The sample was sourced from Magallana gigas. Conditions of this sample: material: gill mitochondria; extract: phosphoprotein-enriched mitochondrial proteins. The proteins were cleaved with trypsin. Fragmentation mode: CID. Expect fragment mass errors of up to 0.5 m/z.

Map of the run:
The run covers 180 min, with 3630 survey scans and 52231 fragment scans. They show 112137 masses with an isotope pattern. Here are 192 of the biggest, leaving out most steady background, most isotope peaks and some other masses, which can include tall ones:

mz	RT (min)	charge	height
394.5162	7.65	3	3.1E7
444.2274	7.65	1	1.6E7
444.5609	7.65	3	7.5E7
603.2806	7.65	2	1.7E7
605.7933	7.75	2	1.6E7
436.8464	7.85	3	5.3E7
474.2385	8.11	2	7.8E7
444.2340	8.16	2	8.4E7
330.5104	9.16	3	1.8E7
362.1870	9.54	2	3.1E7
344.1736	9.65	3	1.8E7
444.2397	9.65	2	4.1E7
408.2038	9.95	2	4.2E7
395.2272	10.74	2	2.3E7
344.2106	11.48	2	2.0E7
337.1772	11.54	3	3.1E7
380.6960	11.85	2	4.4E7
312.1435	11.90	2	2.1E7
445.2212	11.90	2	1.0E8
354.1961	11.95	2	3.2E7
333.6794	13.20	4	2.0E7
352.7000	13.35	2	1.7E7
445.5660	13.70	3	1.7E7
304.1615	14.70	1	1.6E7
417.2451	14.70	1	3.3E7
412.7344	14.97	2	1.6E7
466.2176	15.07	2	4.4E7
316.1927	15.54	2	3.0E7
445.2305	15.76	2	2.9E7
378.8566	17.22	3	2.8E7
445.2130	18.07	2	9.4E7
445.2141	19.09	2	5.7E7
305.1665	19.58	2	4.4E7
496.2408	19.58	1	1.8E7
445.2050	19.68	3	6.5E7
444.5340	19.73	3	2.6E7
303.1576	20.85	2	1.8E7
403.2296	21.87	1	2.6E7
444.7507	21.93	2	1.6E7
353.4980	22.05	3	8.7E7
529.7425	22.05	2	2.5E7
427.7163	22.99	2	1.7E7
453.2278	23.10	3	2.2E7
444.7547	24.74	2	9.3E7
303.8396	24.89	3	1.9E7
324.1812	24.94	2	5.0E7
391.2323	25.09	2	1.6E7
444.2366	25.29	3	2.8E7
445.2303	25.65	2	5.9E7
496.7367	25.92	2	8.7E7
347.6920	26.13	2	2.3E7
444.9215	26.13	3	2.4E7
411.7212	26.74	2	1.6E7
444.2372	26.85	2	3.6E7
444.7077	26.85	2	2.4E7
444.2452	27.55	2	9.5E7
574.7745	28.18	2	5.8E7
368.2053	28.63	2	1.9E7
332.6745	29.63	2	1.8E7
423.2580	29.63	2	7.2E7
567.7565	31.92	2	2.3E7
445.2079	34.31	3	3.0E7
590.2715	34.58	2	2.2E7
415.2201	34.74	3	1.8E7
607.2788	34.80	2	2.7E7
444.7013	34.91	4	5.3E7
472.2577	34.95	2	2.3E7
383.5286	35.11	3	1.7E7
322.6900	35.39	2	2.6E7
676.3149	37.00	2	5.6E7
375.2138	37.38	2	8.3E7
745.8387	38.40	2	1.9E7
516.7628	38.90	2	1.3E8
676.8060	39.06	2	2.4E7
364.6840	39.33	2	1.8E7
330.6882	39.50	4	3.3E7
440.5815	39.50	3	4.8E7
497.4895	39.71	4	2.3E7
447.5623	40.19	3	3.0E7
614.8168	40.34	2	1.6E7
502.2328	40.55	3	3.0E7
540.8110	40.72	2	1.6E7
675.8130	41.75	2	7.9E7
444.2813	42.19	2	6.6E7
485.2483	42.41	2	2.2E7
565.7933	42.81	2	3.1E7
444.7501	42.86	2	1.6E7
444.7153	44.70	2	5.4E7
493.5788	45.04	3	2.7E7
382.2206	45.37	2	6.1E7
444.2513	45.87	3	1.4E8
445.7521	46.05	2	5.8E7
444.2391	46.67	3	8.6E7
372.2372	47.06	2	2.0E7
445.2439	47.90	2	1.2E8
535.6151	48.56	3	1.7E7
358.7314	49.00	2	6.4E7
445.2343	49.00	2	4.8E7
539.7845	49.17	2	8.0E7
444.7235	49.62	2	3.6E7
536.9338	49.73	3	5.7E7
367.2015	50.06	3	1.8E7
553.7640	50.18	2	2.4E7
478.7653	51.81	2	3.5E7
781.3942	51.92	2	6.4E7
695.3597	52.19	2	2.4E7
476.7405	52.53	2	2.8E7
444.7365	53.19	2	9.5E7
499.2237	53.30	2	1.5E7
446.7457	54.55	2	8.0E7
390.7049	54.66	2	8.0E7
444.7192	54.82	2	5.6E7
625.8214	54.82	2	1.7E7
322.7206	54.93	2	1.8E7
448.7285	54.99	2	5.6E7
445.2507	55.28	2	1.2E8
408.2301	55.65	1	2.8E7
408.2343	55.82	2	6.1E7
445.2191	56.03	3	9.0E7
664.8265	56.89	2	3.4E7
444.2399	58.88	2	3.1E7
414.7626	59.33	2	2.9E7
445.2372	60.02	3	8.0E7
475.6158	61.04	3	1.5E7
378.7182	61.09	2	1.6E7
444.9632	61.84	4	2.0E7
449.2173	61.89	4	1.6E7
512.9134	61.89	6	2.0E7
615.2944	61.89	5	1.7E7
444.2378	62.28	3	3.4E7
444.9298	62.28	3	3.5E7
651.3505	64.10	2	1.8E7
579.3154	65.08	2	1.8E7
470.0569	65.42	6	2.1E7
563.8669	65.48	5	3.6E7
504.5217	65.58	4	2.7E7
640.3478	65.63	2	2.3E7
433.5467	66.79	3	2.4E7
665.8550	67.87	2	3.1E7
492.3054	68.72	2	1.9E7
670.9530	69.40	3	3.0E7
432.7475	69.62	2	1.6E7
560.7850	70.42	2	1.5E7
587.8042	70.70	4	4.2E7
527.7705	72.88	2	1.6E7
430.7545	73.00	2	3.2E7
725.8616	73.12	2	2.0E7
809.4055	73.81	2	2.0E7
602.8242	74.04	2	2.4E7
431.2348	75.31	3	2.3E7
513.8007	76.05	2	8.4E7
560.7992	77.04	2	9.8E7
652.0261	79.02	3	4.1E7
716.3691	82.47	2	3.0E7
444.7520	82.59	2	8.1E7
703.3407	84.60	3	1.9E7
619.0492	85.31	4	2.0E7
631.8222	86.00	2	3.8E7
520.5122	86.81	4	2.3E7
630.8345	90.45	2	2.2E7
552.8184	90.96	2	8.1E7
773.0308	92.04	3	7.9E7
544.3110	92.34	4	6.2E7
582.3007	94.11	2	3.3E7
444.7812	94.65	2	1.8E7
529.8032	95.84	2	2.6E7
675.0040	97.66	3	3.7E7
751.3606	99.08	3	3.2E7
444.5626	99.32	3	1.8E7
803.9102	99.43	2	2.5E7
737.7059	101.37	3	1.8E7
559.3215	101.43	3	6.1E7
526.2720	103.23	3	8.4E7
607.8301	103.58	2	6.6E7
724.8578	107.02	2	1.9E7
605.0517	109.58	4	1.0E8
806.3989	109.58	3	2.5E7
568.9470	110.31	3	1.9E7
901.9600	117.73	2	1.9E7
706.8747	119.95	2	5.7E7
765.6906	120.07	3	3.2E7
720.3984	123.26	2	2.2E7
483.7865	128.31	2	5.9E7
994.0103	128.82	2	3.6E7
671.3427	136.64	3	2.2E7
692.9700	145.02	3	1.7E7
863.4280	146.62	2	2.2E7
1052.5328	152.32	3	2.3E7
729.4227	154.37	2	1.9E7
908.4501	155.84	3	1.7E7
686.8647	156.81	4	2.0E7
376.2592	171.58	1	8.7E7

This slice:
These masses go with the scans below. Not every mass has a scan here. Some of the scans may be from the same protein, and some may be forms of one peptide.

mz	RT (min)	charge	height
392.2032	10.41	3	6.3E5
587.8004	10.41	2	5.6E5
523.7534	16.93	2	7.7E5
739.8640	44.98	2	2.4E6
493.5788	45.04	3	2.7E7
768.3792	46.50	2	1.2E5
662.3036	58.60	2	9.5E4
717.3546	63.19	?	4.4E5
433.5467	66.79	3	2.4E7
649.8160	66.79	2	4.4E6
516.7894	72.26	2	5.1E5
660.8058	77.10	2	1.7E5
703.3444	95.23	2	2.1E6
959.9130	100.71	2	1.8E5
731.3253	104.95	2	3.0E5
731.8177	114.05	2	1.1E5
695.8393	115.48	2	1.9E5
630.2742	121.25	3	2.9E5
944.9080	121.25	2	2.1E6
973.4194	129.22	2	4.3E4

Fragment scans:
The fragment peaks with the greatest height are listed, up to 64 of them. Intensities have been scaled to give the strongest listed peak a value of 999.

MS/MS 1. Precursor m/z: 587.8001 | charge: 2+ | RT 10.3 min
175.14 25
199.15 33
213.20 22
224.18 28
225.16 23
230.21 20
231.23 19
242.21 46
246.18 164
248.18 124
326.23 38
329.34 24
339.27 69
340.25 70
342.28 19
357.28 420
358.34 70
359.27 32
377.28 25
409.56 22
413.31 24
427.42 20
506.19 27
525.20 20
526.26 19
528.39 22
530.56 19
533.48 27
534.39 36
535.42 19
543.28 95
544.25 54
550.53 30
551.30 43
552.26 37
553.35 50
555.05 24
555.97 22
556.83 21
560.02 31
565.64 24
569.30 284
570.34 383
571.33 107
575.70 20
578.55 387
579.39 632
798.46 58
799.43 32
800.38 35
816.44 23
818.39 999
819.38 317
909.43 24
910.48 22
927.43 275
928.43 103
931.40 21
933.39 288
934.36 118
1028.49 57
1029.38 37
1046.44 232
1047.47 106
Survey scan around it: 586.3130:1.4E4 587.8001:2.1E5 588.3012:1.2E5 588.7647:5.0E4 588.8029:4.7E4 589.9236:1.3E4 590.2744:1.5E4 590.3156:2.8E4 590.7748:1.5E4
Peaks accounted for:
m/z 248.18: y2 +TK
m/z 377.28: y3 +E
m/z 506.19: y4 +E
m/z 818.39: y7 +PNT
m/z 933.39: y8 +D
m/z 1046.44: y9 +L
m/z 242.21: b2 +KL
m/z 357.28: b3 +D
m/z 798.46: b7
m/z 927.43: b8 +E
m/z 230.21: y2-H2O
m/z 800.38: y7-H2O
m/z 224.18: b2-H2O
m/z 339.27: b3-H2O
m/z 340.25: b3-NH3
m/z 551.30: b5-NH3
m/z 909.43: b8-H2O
m/z 329.34: a3
m/z 578.55: precursor-H2O++
m/z 358.34: b3 13C
m/z 799.43: b7 13C
m/z 819.38: y7 13C
m/z 928.43: b8 13C
m/z 934.36: y8 13C
m/z 1047.47: y9 13C
Candidates:
1. KLDPNTEETK: 99%

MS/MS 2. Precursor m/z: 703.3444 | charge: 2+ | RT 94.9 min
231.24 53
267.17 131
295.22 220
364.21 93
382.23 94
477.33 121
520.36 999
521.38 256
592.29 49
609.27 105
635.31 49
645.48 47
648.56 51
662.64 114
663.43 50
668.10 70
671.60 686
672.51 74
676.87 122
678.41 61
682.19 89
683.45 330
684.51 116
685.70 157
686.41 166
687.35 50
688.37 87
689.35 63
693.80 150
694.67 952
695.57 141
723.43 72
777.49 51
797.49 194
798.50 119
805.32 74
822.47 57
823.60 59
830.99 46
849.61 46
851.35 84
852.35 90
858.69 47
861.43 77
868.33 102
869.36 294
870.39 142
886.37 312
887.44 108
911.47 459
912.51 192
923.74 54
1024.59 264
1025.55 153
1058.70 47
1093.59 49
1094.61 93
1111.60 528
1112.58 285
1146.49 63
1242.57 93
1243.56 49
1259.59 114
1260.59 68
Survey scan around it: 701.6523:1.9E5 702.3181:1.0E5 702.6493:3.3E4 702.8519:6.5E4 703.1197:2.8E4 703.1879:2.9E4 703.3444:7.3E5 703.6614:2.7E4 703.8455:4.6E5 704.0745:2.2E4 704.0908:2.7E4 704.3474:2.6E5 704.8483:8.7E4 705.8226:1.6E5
Peaks accounted for:
m/z 520.36: y4
m/z 683.45: y5 +Y
m/z 797.49: y6 +N
m/z 911.47: y7 +N
m/z 1024.59: y8 +L
m/z 1111.60: y9 +S
m/z 295.22: b2 +M(ox)F
m/z 382.23: b3 +S
m/z 609.27: b5 +LN
m/z 723.43: b6 +N
m/z 886.37: b7 +Y
m/z 1146.49: b9 +PY
m/z 1259.59: b10 +I
m/z 1093.59: y9-H2O
m/z 1094.61: y9-NH3
m/z 364.21: b3-H2O
m/z 477.33: b4-H2O
m/z 592.29: b5-NH3
m/z 868.33: b7-H2O
m/z 869.36: b7-NH3
m/z 1242.57: b10-NH3
m/z 267.17: a2
m/z 694.67: precursor-H2O++
m/z 521.38: y4 13C
m/z 684.51: y5 13C
m/z 798.50: y6 13C
m/z 870.39: b7-NH3 13C
m/z 887.44: b7 13C
m/z 912.51: y7 13C
m/z 1025.55: y8 13C
m/z 1112.58: y9 13C
m/z 1243.56: b10-NH3 13C
m/z 1260.59: b10 13C
Candidates:
1. M(ox)FSLNNYPYIK: 99%

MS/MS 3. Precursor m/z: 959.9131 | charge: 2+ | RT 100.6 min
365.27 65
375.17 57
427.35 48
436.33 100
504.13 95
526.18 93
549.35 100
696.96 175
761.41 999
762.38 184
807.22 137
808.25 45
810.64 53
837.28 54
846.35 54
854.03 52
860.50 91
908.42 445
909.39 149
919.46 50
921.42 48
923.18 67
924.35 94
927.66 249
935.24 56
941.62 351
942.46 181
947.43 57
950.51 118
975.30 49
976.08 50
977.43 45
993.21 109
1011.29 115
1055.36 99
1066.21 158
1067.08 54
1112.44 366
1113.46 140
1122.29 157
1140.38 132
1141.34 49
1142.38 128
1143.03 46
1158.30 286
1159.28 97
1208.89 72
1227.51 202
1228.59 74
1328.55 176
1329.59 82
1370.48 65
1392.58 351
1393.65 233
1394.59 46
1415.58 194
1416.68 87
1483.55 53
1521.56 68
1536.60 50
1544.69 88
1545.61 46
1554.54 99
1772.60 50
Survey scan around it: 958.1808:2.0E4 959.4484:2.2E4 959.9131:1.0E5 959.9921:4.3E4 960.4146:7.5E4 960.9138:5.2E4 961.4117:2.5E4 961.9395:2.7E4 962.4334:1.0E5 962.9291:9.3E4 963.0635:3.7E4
Peaks accounted for:
m/z 365.27: y3 +FAK
m/z 436.33: y4 +A
m/z 549.35: y5 +L
m/z 761.41: y7 +PD
m/z 908.42: y8 +M(ox)
m/z 1055.36: y9 +F
m/z 1112.44: y10 +G
m/z 1227.51: y11 +D
m/z 1328.55: y12 +T
m/z 1415.58: y13 +S
m/z 1544.69: y14 +E
m/z 837.28: y15++ +E
m/z 375.17: b3 +C(pam)AE
m/z 504.13: b4 +E
m/z 807.22: b7 +STD
m/z 1011.29: b9 +GF
m/z 1158.30: b10 +M(ox)
m/z 1370.48: b12 +PD
m/z 1483.55: b13 +L
m/z 1554.54: b14 +A
m/z 1772.60: b16 +FA
m/z 846.35: b8-H2O
m/z 993.21: b9-H2O
m/z 1140.38: b10-H2O
m/z 1536.60: b14-H2O
m/z 762.38: y7 13C
m/z 808.25: b7 13C
m/z 909.39: y8 13C
m/z 1113.46: y10 13C
m/z 1159.28: b10 13C
m/z 1228.59: y11 13C
m/z 1329.59: y12 13C
m/z 1416.68: y13 13C
m/z 1545.61: y14 13C
Candidates:
1. C(pam)AEESTDGFM(ox)PDLAFAK: 70%

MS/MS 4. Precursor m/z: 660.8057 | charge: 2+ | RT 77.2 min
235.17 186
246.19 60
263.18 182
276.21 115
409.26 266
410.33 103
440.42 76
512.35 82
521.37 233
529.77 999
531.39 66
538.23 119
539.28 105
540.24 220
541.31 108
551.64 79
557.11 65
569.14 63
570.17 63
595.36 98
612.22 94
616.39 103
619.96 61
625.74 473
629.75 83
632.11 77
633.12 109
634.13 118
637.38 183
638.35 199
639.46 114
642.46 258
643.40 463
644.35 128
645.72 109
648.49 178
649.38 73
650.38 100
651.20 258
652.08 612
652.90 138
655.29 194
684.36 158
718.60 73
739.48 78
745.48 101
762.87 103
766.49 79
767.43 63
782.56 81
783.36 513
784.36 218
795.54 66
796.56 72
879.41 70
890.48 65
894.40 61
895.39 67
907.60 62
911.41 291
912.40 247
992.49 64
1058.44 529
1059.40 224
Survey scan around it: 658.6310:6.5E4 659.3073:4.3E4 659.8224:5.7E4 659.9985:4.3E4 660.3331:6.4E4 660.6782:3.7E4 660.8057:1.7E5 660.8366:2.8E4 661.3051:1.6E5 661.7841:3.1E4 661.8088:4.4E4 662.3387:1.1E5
Peaks accounted for:
m/z 246.19: y2 +AR
m/z 409.26: y3 +Y
m/z 540.24: y4 +M
m/z 655.29: y5 +N(deam)
m/z 783.36: y6 +Q
m/z 911.41: y7 +Q
m/z 1058.44: y8 +F
m/z 529.77: y8++
m/z 263.18: b2 +YV
m/z 538.23: b4 +FQ
m/z 895.39: b7-NH3
m/z 235.17: a2
m/z 638.35: a5 or y5-NH3
m/z 652.08: precursor-H2O++
m/z 784.36: y6 13C
m/z 1059.40: y8 13C
Candidates:
1. YVFQQN(deam)MYAR: 95%

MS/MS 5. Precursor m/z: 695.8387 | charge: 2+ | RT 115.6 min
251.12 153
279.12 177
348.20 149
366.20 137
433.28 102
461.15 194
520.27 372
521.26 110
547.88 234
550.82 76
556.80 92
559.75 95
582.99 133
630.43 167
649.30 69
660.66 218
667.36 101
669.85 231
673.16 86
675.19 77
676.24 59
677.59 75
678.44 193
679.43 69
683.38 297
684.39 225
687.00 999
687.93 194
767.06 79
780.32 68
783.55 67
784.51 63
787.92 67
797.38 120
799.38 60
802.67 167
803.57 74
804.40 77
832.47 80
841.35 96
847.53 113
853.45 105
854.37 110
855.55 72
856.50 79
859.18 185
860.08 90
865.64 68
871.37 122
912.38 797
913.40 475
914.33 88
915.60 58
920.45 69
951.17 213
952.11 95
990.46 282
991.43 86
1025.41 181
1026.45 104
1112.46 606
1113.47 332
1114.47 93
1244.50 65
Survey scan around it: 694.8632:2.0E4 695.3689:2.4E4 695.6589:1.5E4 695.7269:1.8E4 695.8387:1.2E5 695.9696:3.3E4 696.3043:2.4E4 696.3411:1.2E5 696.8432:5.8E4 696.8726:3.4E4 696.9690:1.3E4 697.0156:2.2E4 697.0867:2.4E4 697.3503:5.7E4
Relative to scan 2, the neutral mass is about 15.01 Da lighter. Recurring here: scan 2's y4, y5 and y6. Moved by the same mass: that scan's b7 to 871.37, b10 to 1244.50.
Peaks accounted for:
m/z 520.27: y4
m/z 683.38: y5 +Y
m/z 797.38: y6 +N
m/z 912.38: y7 +N(deam)
m/z 1025.41: y8 +L
m/z 1112.46: y9 +S
m/z 556.80: y9++
m/z 630.43: y10++ +F
m/z 279.12: b2 +MF
m/z 366.20: b3 +S
m/z 871.37: b7
m/z 1244.50: b10 +PYI
m/z 780.32: y6-NH3
m/z 547.88: y9-H2O++
m/z 348.20: b3-H2O
m/z 461.15: b4-H2O
m/z 854.37: b7-NH3
m/z 251.12: a2
m/z 687.00: precursor-H2O++
m/z 521.26: y4 13C
m/z 855.55: b7-NH3 13C
m/z 913.40: y7 13C
m/z 1026.45: y8 13C
m/z 1113.47: y9 13C
Candidates:
1. MFSLN(deam)NYPYIK: 90%
2. MFSLNN(deam)YPYIK: 5%
The doubt is over which residue is modified.

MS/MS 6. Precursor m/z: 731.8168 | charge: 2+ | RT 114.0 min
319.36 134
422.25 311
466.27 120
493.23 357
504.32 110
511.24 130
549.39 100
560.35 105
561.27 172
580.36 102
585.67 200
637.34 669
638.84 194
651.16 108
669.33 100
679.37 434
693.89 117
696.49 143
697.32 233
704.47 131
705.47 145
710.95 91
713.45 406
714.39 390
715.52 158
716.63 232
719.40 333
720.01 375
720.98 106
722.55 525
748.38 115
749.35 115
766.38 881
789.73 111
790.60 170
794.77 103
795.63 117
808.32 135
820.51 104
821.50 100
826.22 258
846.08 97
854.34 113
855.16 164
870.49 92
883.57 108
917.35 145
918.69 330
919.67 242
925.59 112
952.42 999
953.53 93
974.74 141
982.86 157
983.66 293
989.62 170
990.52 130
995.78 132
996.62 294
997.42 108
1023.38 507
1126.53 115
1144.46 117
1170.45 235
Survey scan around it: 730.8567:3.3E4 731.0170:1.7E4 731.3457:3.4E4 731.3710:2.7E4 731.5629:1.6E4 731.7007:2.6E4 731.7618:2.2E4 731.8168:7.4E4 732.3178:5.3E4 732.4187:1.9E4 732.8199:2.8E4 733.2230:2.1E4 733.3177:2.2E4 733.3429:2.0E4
Peaks accounted for:
m/z 466.27: y4
m/z 580.36: y5 +N
m/z 637.34: y6 +G
m/z 766.38: y7 +E
m/z 952.42: y8 +W
m/z 1023.38: y9 +A
m/z 1170.45: y10 +F
m/z 511.24: b4
m/z 697.32: b5 +W
m/z 1144.46: b9
m/z 749.35: y7-NH3
m/z 422.25: b3-H2O
m/z 493.23: b4-H2O
m/z 679.37: b5-H2O
m/z 808.32: b6-H2O
m/z 1126.53: b9-H2O
m/z 669.33: a5
m/z 319.36: y6++ or y3
m/z 722.55: precursor-H2O++
m/z 953.53: y8 13C
Candidates:
1. EYFAWEGNFN(deam)GK: 95%

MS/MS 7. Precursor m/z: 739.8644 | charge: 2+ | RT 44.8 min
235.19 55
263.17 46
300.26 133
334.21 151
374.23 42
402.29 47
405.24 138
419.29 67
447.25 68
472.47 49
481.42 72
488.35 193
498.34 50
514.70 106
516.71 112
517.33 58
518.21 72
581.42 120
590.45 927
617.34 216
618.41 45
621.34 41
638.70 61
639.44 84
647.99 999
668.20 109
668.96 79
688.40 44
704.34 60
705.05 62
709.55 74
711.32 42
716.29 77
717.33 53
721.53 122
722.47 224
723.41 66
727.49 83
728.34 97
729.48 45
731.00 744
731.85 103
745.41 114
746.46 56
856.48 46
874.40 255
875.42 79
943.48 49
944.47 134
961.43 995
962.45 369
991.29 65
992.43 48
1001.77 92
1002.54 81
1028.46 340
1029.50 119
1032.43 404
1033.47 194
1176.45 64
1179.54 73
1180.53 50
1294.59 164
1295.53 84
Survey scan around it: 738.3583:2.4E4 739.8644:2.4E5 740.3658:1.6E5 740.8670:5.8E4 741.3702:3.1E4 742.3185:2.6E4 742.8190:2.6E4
Peaks accounted for:
m/z 374.23: y3 +AKR
m/z 488.35: y4 +N
m/z 617.34: y5 +E
m/z 745.41: y6 +Q
m/z 874.40: y7 +E
m/z 961.43: y8 +S
m/z 481.42: y8++
m/z 1032.43: y9 +A
m/z 516.71: y9++
m/z 1179.54: y10 +F
m/z 590.45: y10++
m/z 1294.59: y11 +D
m/z 647.99: y11++
m/z 704.34: y12++ +I
m/z 300.26: b3 +AID
m/z 447.25: b4 +F
m/z 518.21: b5 +A
m/z 991.29: b9
m/z 1176.45: b11 +NA
m/z 728.34: y6-NH3
m/z 856.48: y7-H2O
m/z 943.48: y8-H2O
m/z 944.47: y8-NH3
m/z 581.42: y10-H2O++
m/z 716.29: b7-H2O
m/z 419.29: a4
m/z 731.00: precursor-H2O++
m/z 618.41: y5 13C
m/z 729.48: y6-NH3 13C
m/z 746.46: y6 13C
m/z 875.42: y7 13C
m/z 962.45: y8 13C
m/z 992.43: b9 13C
m/z 1033.47: y9 13C
m/z 1180.53: y10 13C
m/z 1295.53: y11 13C
Candidates:
1. AIDFASEQENAKR: 99%

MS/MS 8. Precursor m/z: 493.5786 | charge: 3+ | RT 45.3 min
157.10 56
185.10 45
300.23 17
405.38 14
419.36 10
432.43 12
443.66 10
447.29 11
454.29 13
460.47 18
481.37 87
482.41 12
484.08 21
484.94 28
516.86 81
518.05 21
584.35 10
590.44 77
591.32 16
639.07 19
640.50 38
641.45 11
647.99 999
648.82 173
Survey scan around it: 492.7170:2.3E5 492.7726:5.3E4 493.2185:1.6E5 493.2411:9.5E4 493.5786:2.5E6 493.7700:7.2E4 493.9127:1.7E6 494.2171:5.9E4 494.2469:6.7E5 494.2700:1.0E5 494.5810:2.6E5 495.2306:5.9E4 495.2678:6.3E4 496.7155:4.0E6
Same neutral mass as scan 7, in a different charge state and at about the same time. Shared peaks include scan 7's y8++, y9++, y10++ and y11++.
Peaks accounted for:
m/z 481.37: y8++
m/z 516.86: y9++ +A
m/z 590.44: y10++ +F
m/z 647.99: y11++ +D
m/z 185.10: b2 +AI
Candidates:
1. AIDFASEQENAKR: 90%

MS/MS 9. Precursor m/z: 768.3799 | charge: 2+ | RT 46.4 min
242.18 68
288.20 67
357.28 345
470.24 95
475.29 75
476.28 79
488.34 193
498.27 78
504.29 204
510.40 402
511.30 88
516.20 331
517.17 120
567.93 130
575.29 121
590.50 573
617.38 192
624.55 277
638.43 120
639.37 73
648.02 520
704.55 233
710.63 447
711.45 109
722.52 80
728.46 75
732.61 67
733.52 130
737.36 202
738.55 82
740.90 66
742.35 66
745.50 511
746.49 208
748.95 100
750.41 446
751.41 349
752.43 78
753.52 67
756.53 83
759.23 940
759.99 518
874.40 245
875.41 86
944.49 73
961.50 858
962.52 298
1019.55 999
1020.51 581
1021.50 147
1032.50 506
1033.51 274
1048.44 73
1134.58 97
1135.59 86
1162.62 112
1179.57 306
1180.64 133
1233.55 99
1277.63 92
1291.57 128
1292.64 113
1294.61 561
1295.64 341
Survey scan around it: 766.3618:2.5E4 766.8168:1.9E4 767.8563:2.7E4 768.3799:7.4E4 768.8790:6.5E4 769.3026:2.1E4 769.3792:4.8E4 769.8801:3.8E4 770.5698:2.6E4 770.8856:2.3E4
Peaks accounted for:
m/z 488.34: y4
m/z 617.38: y5 +E
m/z 745.50: y6 +Q
m/z 874.40: y7 +E
m/z 961.50: y8 +S
m/z 1032.50: y9 +A
m/z 1179.57: y10 +F
m/z 590.50: y10++
m/z 1294.61: y11 +D
m/z 648.02: y11++
m/z 704.55: y12++ +I
m/z 242.18: b2 +(cam)-AI
m/z 357.28: b3 +D
m/z 504.29: b4 +F
m/z 575.29: b5 +A
m/z 1048.44: b9
m/z 1162.62: b10 +N
m/z 1233.55: b11 +A
m/z 470.24: y4-H2O
m/z 728.46: y6-NH3
m/z 944.49: y8-NH3
m/z 1277.63: y11-NH3
m/z 476.28: a4
m/z 759.23: precursor-H2O++
m/z 746.49: y6 13C
m/z 875.41: y7 13C
m/z 962.52: y8 13C
m/z 1033.51: y9 13C
m/z 1180.64: y10 13C
m/z 1295.64: y11 13C
Candidates:
1. (cam)-AIDFASEQENAKR: 35%

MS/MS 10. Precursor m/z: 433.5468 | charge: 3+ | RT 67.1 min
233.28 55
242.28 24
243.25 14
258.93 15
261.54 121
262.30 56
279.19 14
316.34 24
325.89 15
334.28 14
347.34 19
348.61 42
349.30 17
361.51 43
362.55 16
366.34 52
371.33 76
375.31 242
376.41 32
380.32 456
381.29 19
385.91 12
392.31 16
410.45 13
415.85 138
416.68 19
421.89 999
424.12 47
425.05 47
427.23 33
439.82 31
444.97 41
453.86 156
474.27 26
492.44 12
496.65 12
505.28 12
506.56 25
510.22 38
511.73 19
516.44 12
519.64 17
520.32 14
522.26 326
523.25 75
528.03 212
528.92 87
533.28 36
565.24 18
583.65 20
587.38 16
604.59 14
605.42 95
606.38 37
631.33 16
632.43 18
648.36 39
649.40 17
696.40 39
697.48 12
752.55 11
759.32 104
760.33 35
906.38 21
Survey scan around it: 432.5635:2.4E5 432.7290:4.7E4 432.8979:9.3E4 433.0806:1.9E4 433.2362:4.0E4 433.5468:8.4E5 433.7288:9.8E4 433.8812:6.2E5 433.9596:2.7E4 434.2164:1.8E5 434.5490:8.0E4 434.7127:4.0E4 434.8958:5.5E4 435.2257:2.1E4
Peaks accounted for:
m/z 375.31: y3 +LDK
m/z 522.26: y4 +F
m/z 261.54: y4++
m/z 759.32: b6-H2O
m/z 380.32: b6-H2O++
m/z 453.86: b7-H2O++
m/z 376.41: y3 13C
m/z 523.25: y4 13C
m/z 760.33: b6-H2O 13C
Candidates:
1. EFKEDQFLDK: 98%

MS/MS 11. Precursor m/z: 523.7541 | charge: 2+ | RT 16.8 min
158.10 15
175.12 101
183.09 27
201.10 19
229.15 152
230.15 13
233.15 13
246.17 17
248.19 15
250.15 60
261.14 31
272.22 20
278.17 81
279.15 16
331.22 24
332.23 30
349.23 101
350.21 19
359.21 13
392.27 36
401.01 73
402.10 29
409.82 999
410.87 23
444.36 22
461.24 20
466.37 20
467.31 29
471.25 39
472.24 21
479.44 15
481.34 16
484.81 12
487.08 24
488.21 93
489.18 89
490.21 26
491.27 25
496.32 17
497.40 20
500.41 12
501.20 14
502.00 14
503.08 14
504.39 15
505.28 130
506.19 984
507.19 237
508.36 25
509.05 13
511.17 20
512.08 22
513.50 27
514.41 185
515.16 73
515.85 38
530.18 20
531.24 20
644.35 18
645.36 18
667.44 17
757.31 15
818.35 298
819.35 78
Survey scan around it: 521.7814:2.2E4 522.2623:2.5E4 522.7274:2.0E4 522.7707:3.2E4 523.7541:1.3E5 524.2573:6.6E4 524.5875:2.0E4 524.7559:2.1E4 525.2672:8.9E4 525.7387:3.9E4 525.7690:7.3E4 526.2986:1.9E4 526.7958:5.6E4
Against scan 1, this peptide measures about 128.09 Da lighter. The peaks in common include that scan's y4 and y7. Shifted by that mass: that scan's b3 to 229.15 (b2 here).
Peaks accounted for:
m/z 506.19: y4
m/z 818.35: y7 +PNT
m/z 409.82: y7++
m/z 467.31: y8++ +D
m/z 229.15: b2 +LD
m/z 488.21: y4-H2O
m/z 507.19: y4 13C
m/z 819.35: y7 13C
Candidates:
1. LDPNTEETK: 95%

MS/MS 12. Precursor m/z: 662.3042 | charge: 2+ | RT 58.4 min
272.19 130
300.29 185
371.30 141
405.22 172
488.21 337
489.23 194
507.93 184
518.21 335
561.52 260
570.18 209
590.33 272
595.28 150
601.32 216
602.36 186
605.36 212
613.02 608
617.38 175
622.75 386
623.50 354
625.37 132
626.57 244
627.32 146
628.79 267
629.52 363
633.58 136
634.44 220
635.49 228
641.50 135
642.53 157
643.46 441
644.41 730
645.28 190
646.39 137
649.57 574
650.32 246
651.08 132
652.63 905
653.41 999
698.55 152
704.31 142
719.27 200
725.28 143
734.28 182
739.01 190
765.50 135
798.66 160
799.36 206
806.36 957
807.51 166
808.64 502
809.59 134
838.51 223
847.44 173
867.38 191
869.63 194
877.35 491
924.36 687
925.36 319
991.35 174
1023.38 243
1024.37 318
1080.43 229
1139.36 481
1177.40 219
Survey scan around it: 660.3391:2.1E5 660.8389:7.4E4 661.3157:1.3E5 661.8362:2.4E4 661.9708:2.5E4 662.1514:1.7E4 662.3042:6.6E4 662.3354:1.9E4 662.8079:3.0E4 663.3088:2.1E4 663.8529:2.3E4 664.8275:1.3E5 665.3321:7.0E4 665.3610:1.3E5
Relative to scan 7, the neutral mass is about 155.12 Da lighter. The peaks in common include that scan's b5 and b9. Moved by the same mass: scan 7's y6 to 590.33 (y5 here), y7 to 719.27 (y6 here), y8 to 806.36 (y7 here), y9 to 877.35 (y8 here), y10 to 1024.37 (y9 here).
Peaks accounted for:
m/z 590.33: y5
m/z 719.27: y6 +E
m/z 806.36: y7 +S
m/z 877.35: y8 +A
m/z 1024.37: y9 +F
m/z 1139.36: y10 +D
m/z 570.18: y10++
m/z 518.21: b5
m/z 605.36: b6 +S
m/z 734.28: b7 +E
m/z 991.35: b9 +QE
m/z 1177.40: b11 +N(deam)A
m/z 272.19: a3
m/z 653.41: precursor-H2O++
m/z 807.51: y7 13C
Candidates:
1. AIDFASEQEN(deam)AK: 90%
2. AIDFASEQ(deam)ENAK: 5%
The doubt is over which residue is modified.

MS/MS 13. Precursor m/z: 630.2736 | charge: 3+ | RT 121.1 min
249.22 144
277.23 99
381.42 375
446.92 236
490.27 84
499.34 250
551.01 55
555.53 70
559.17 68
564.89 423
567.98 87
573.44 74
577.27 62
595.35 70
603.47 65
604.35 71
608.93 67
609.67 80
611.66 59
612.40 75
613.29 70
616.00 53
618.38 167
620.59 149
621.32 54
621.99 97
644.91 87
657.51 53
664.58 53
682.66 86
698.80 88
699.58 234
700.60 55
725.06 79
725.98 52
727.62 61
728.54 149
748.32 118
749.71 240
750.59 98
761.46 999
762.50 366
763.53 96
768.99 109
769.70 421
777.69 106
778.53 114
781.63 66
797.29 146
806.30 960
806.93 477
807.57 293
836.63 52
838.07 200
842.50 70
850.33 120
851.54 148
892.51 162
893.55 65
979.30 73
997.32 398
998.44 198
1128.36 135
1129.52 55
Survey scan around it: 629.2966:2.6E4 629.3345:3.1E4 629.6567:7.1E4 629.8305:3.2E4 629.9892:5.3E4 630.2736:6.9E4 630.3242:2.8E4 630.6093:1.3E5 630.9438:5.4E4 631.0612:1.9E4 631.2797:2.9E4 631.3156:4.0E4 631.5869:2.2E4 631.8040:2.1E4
Peaks accounted for:
m/z 761.46: y7
m/z 381.42: y7++
m/z 892.51: y8 +M
m/z 446.92: y8++
m/z 577.27: b5
m/z 850.33: b8 +TDG
m/z 997.32: b9 +F
m/z 499.34: b9++
m/z 1128.36: b10 +M
m/z 564.89: b10++
m/z 559.17: b5-H2O
m/z 979.30: b9-H2O
m/z 604.35: b11-H2O++
m/z 490.27: b4 or b9-H2O++
m/z 762.50: y7 13C
m/z 893.55: y8 13C
m/z 998.44: b9 13C
m/z 1129.52: b10 13C
Candidates:
1. C(cam)AEESTDGFMPDLAFAK: 90%

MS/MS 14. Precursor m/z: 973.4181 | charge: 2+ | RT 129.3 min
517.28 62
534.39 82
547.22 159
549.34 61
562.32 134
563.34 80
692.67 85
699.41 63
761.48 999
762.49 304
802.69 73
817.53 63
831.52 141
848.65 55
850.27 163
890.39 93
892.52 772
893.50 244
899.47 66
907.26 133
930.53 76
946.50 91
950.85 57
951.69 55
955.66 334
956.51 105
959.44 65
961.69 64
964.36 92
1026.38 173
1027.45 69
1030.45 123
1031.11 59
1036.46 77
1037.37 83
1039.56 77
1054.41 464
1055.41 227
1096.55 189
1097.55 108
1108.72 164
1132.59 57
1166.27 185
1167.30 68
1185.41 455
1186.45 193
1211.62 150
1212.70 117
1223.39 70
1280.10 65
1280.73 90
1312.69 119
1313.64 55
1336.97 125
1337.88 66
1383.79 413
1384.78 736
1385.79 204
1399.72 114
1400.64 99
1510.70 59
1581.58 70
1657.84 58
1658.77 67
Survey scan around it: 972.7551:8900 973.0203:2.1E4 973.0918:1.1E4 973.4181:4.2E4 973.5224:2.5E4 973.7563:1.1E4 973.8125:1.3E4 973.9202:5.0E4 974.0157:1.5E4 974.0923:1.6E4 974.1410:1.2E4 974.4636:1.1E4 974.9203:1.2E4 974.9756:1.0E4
Relative to scan 13, the neutral mass is about 57.02 Da heavier. The peaks in common include that scan's y7 and y8. Shifted by that mass: scan 13's b8 to 907.26, b9 to 1054.41, b10 to 1185.41.
Peaks accounted for:
m/z 549.34: y5
m/z 761.48: y7 +PD
m/z 892.52: y8 +M
m/z 1039.56: y9 +F
m/z 1096.55: y10 +G
m/z 1211.62: y11 +D
m/z 1312.69: y12 +T
m/z 1399.72: y13 +S
m/z 1657.84: y15 +EE
m/z 547.22: b4
m/z 850.27: b7 +STD
m/z 907.26: b8 +G
m/z 1054.41: b9 +F
m/z 1185.41: b10 +M
m/z 1581.58: b14
m/z 1036.46: b9-H2O
m/z 1026.38: a9
m/z 964.36: precursor-H2O++
m/z 762.49: y7 13C
m/z 893.50: y8 13C
m/z 1055.41: b9 13C
m/z 1097.55: y10 13C
m/z 1186.45: b10 13C
m/z 1212.70: y11 13C
m/z 1313.64: y12 13C
m/z 1400.64: y13 13C
m/z 1658.77: y15 13C
Candidates:
1. (cam)-C(cam)AEESTDGFMPDLAFAK: 65%

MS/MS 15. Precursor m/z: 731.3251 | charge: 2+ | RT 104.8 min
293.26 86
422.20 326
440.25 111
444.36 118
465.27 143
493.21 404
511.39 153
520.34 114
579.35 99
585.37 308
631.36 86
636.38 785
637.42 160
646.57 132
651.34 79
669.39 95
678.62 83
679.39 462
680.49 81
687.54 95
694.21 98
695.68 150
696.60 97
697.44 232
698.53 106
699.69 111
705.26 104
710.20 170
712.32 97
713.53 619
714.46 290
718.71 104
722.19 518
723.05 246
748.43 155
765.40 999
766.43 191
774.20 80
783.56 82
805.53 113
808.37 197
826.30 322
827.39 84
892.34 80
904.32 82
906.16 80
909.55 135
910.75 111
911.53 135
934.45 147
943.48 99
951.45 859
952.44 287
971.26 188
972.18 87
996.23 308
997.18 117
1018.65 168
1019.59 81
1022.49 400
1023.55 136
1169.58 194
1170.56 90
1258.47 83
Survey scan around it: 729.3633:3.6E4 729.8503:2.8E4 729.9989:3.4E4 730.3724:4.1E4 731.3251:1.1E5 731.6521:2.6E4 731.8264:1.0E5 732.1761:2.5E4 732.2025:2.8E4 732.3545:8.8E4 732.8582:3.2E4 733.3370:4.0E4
Peaks accounted for:
m/z 465.27: y4
m/z 579.35: y5 +N
m/z 636.38: y6 +G
m/z 765.40: y7 +E
m/z 951.45: y8 +W
m/z 1022.49: y9 +A
m/z 1169.58: y10 +F
m/z 585.37: y10++
m/z 293.26: b2 +EY
m/z 440.25: b3 +F
m/z 511.39: b4 +A
m/z 697.44: b5 +W
m/z 826.30: b6 +E
m/z 1258.47: b10
m/z 934.45: y8-NH3
m/z 422.20: b3-H2O
m/z 493.21: b4-H2O
m/z 679.39: b5-H2O
m/z 808.37: b6-H2O
m/z 669.39: a5
m/z 722.19: precursor-H2O++
m/z 637.42: y6 13C
m/z 680.49: b5-H2O 13C
m/z 698.53: b5 13C
m/z 766.43: y7 13C
m/z 827.39: b6 13C
m/z 952.44: y8 13C
m/z 1023.55: y9 13C
m/z 1170.56: y10 13C
Candidates:
1. EYFAWEGNFNGK: 99%

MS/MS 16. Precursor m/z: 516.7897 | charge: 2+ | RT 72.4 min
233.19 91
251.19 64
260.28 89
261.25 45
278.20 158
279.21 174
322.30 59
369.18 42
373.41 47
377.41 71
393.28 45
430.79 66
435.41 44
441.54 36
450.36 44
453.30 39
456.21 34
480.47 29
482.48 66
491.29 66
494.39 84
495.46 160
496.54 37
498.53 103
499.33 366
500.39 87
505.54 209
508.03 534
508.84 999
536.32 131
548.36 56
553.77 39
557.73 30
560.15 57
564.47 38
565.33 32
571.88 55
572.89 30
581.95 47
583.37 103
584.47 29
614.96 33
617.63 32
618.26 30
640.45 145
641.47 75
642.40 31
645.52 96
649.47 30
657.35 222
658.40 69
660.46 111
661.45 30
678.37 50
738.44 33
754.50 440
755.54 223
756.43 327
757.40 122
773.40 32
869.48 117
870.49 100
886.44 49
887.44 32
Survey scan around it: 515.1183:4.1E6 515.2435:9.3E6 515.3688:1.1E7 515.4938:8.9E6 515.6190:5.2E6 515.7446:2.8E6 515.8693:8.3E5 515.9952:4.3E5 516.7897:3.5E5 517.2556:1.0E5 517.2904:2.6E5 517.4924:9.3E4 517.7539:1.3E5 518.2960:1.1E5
Peaks accounted for:
m/z 260.28: y2 +LK
m/z 373.41: y3 +L
m/z 583.37: y5 +PL
m/z 640.45: y6 +G
m/z 754.50: y7 +N
m/z 869.48: y8 +D
m/z 279.21: b2 +YD
m/z 393.28: b3 +N
m/z 450.36: b4 +G
m/z 660.46: b6 +PL
m/z 773.40: b7 +L
m/z 886.44: b8 +L
m/z 756.43: b7-NH3
m/z 251.19: a2
m/z 508.03: precursor-H2O++
m/z 584.47: y5 13C
m/z 641.47: y6 13C
m/z 661.45: b6 13C
m/z 755.54: y7 13C
m/z 757.40: b7-NH3 13C
m/z 887.44: b8 13C
Candidates:
1. YDNGPLLLK: 99%

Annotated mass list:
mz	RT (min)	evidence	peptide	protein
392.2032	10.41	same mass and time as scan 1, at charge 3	KLDPNTEETK	Elongation factor 1-gamma (A0A8W8I0T1)
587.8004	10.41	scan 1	KLDPNTEETK	Elongation factor 1-gamma (A0A8W8I0T1)
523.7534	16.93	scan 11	LDPNTEETK	Elongation factor 1-gamma (A0A8W8I0T1)
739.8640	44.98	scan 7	AIDFASEQENAKR	Uncharacterized protein (A0A8W8JR59)
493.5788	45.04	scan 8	AIDFASEQENAKR	Uncharacterized protein (A0A8W8JR59)
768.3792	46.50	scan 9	(cam)-AIDFASEQENAKR (only a guess)	Uncharacterized protein (A0A8W8JR59), if the peptide is right
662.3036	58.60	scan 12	AIDFASEQEN(deam)AK (site uncertain)	Uncharacterized protein (A0A8W8JR59)
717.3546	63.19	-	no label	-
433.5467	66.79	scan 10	EFKEDQFLDK	Uncharacterized protein (A0A8W8JR59)
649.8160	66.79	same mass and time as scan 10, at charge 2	EFKEDQFLDK	Uncharacterized protein (A0A8W8JR59)
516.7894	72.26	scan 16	YDNGPLLLK	NEDD4-binding protein 2 (K1QAA9)
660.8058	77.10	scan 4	YVFQQN(deam)MYAR	Uncharacterized protein (A0A8W8JR59)
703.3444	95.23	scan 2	M(ox)FSLNNYPYIK	Uncharacterized protein (A0A8W8JR59)
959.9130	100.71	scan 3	C(pam)AEESTDGFM(ox)PDLAFAK (uncertain)	Uncharacterized protein (A0A8W8JR59), if the peptide is right
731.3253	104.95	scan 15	EYFAWEGNFNGK	Elongation factor 1-gamma (A0A8W8I0T1)
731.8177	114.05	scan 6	EYFAWEGNFN(deam)GK	Elongation factor 1-gamma (A0A8W8I0T1)
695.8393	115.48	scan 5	MFSLN(deam)NYPYIK (site uncertain)	Uncharacterized protein (A0A8W8JR59)
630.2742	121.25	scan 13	C(cam)AEESTDGFMPDLAFAK	Uncharacterized protein (A0A8W8JR59)
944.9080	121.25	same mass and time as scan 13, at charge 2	C(cam)AEESTDGFMPDLAFAK	Uncharacterized protein (A0A8W8JR59)
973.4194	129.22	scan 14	(cam)-C(cam)AEESTDGFMPDLAFAK (uncertain)	Uncharacterized protein (A0A8W8JR59), if the peptide is right

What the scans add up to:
- Scans 1, 6, 11 and 15: 3 peptides of Elongation factor 1-gamma (A0A8W8I0T1, Magallana gigas). These scans cover residues 385-394 and 399-410 of its 419 residues.
- Scans 2, 4, 5, 7, 8, 10, 12 and 13: 6 peptides of Uncharacterized protein (A0A8W8JR59, Magallana gigas). These scans cover residues 7-16, 20-30, 49-58, 65-81 and 142-154 of its 163 residues. Scans 3, 9 and 14 may belong here too.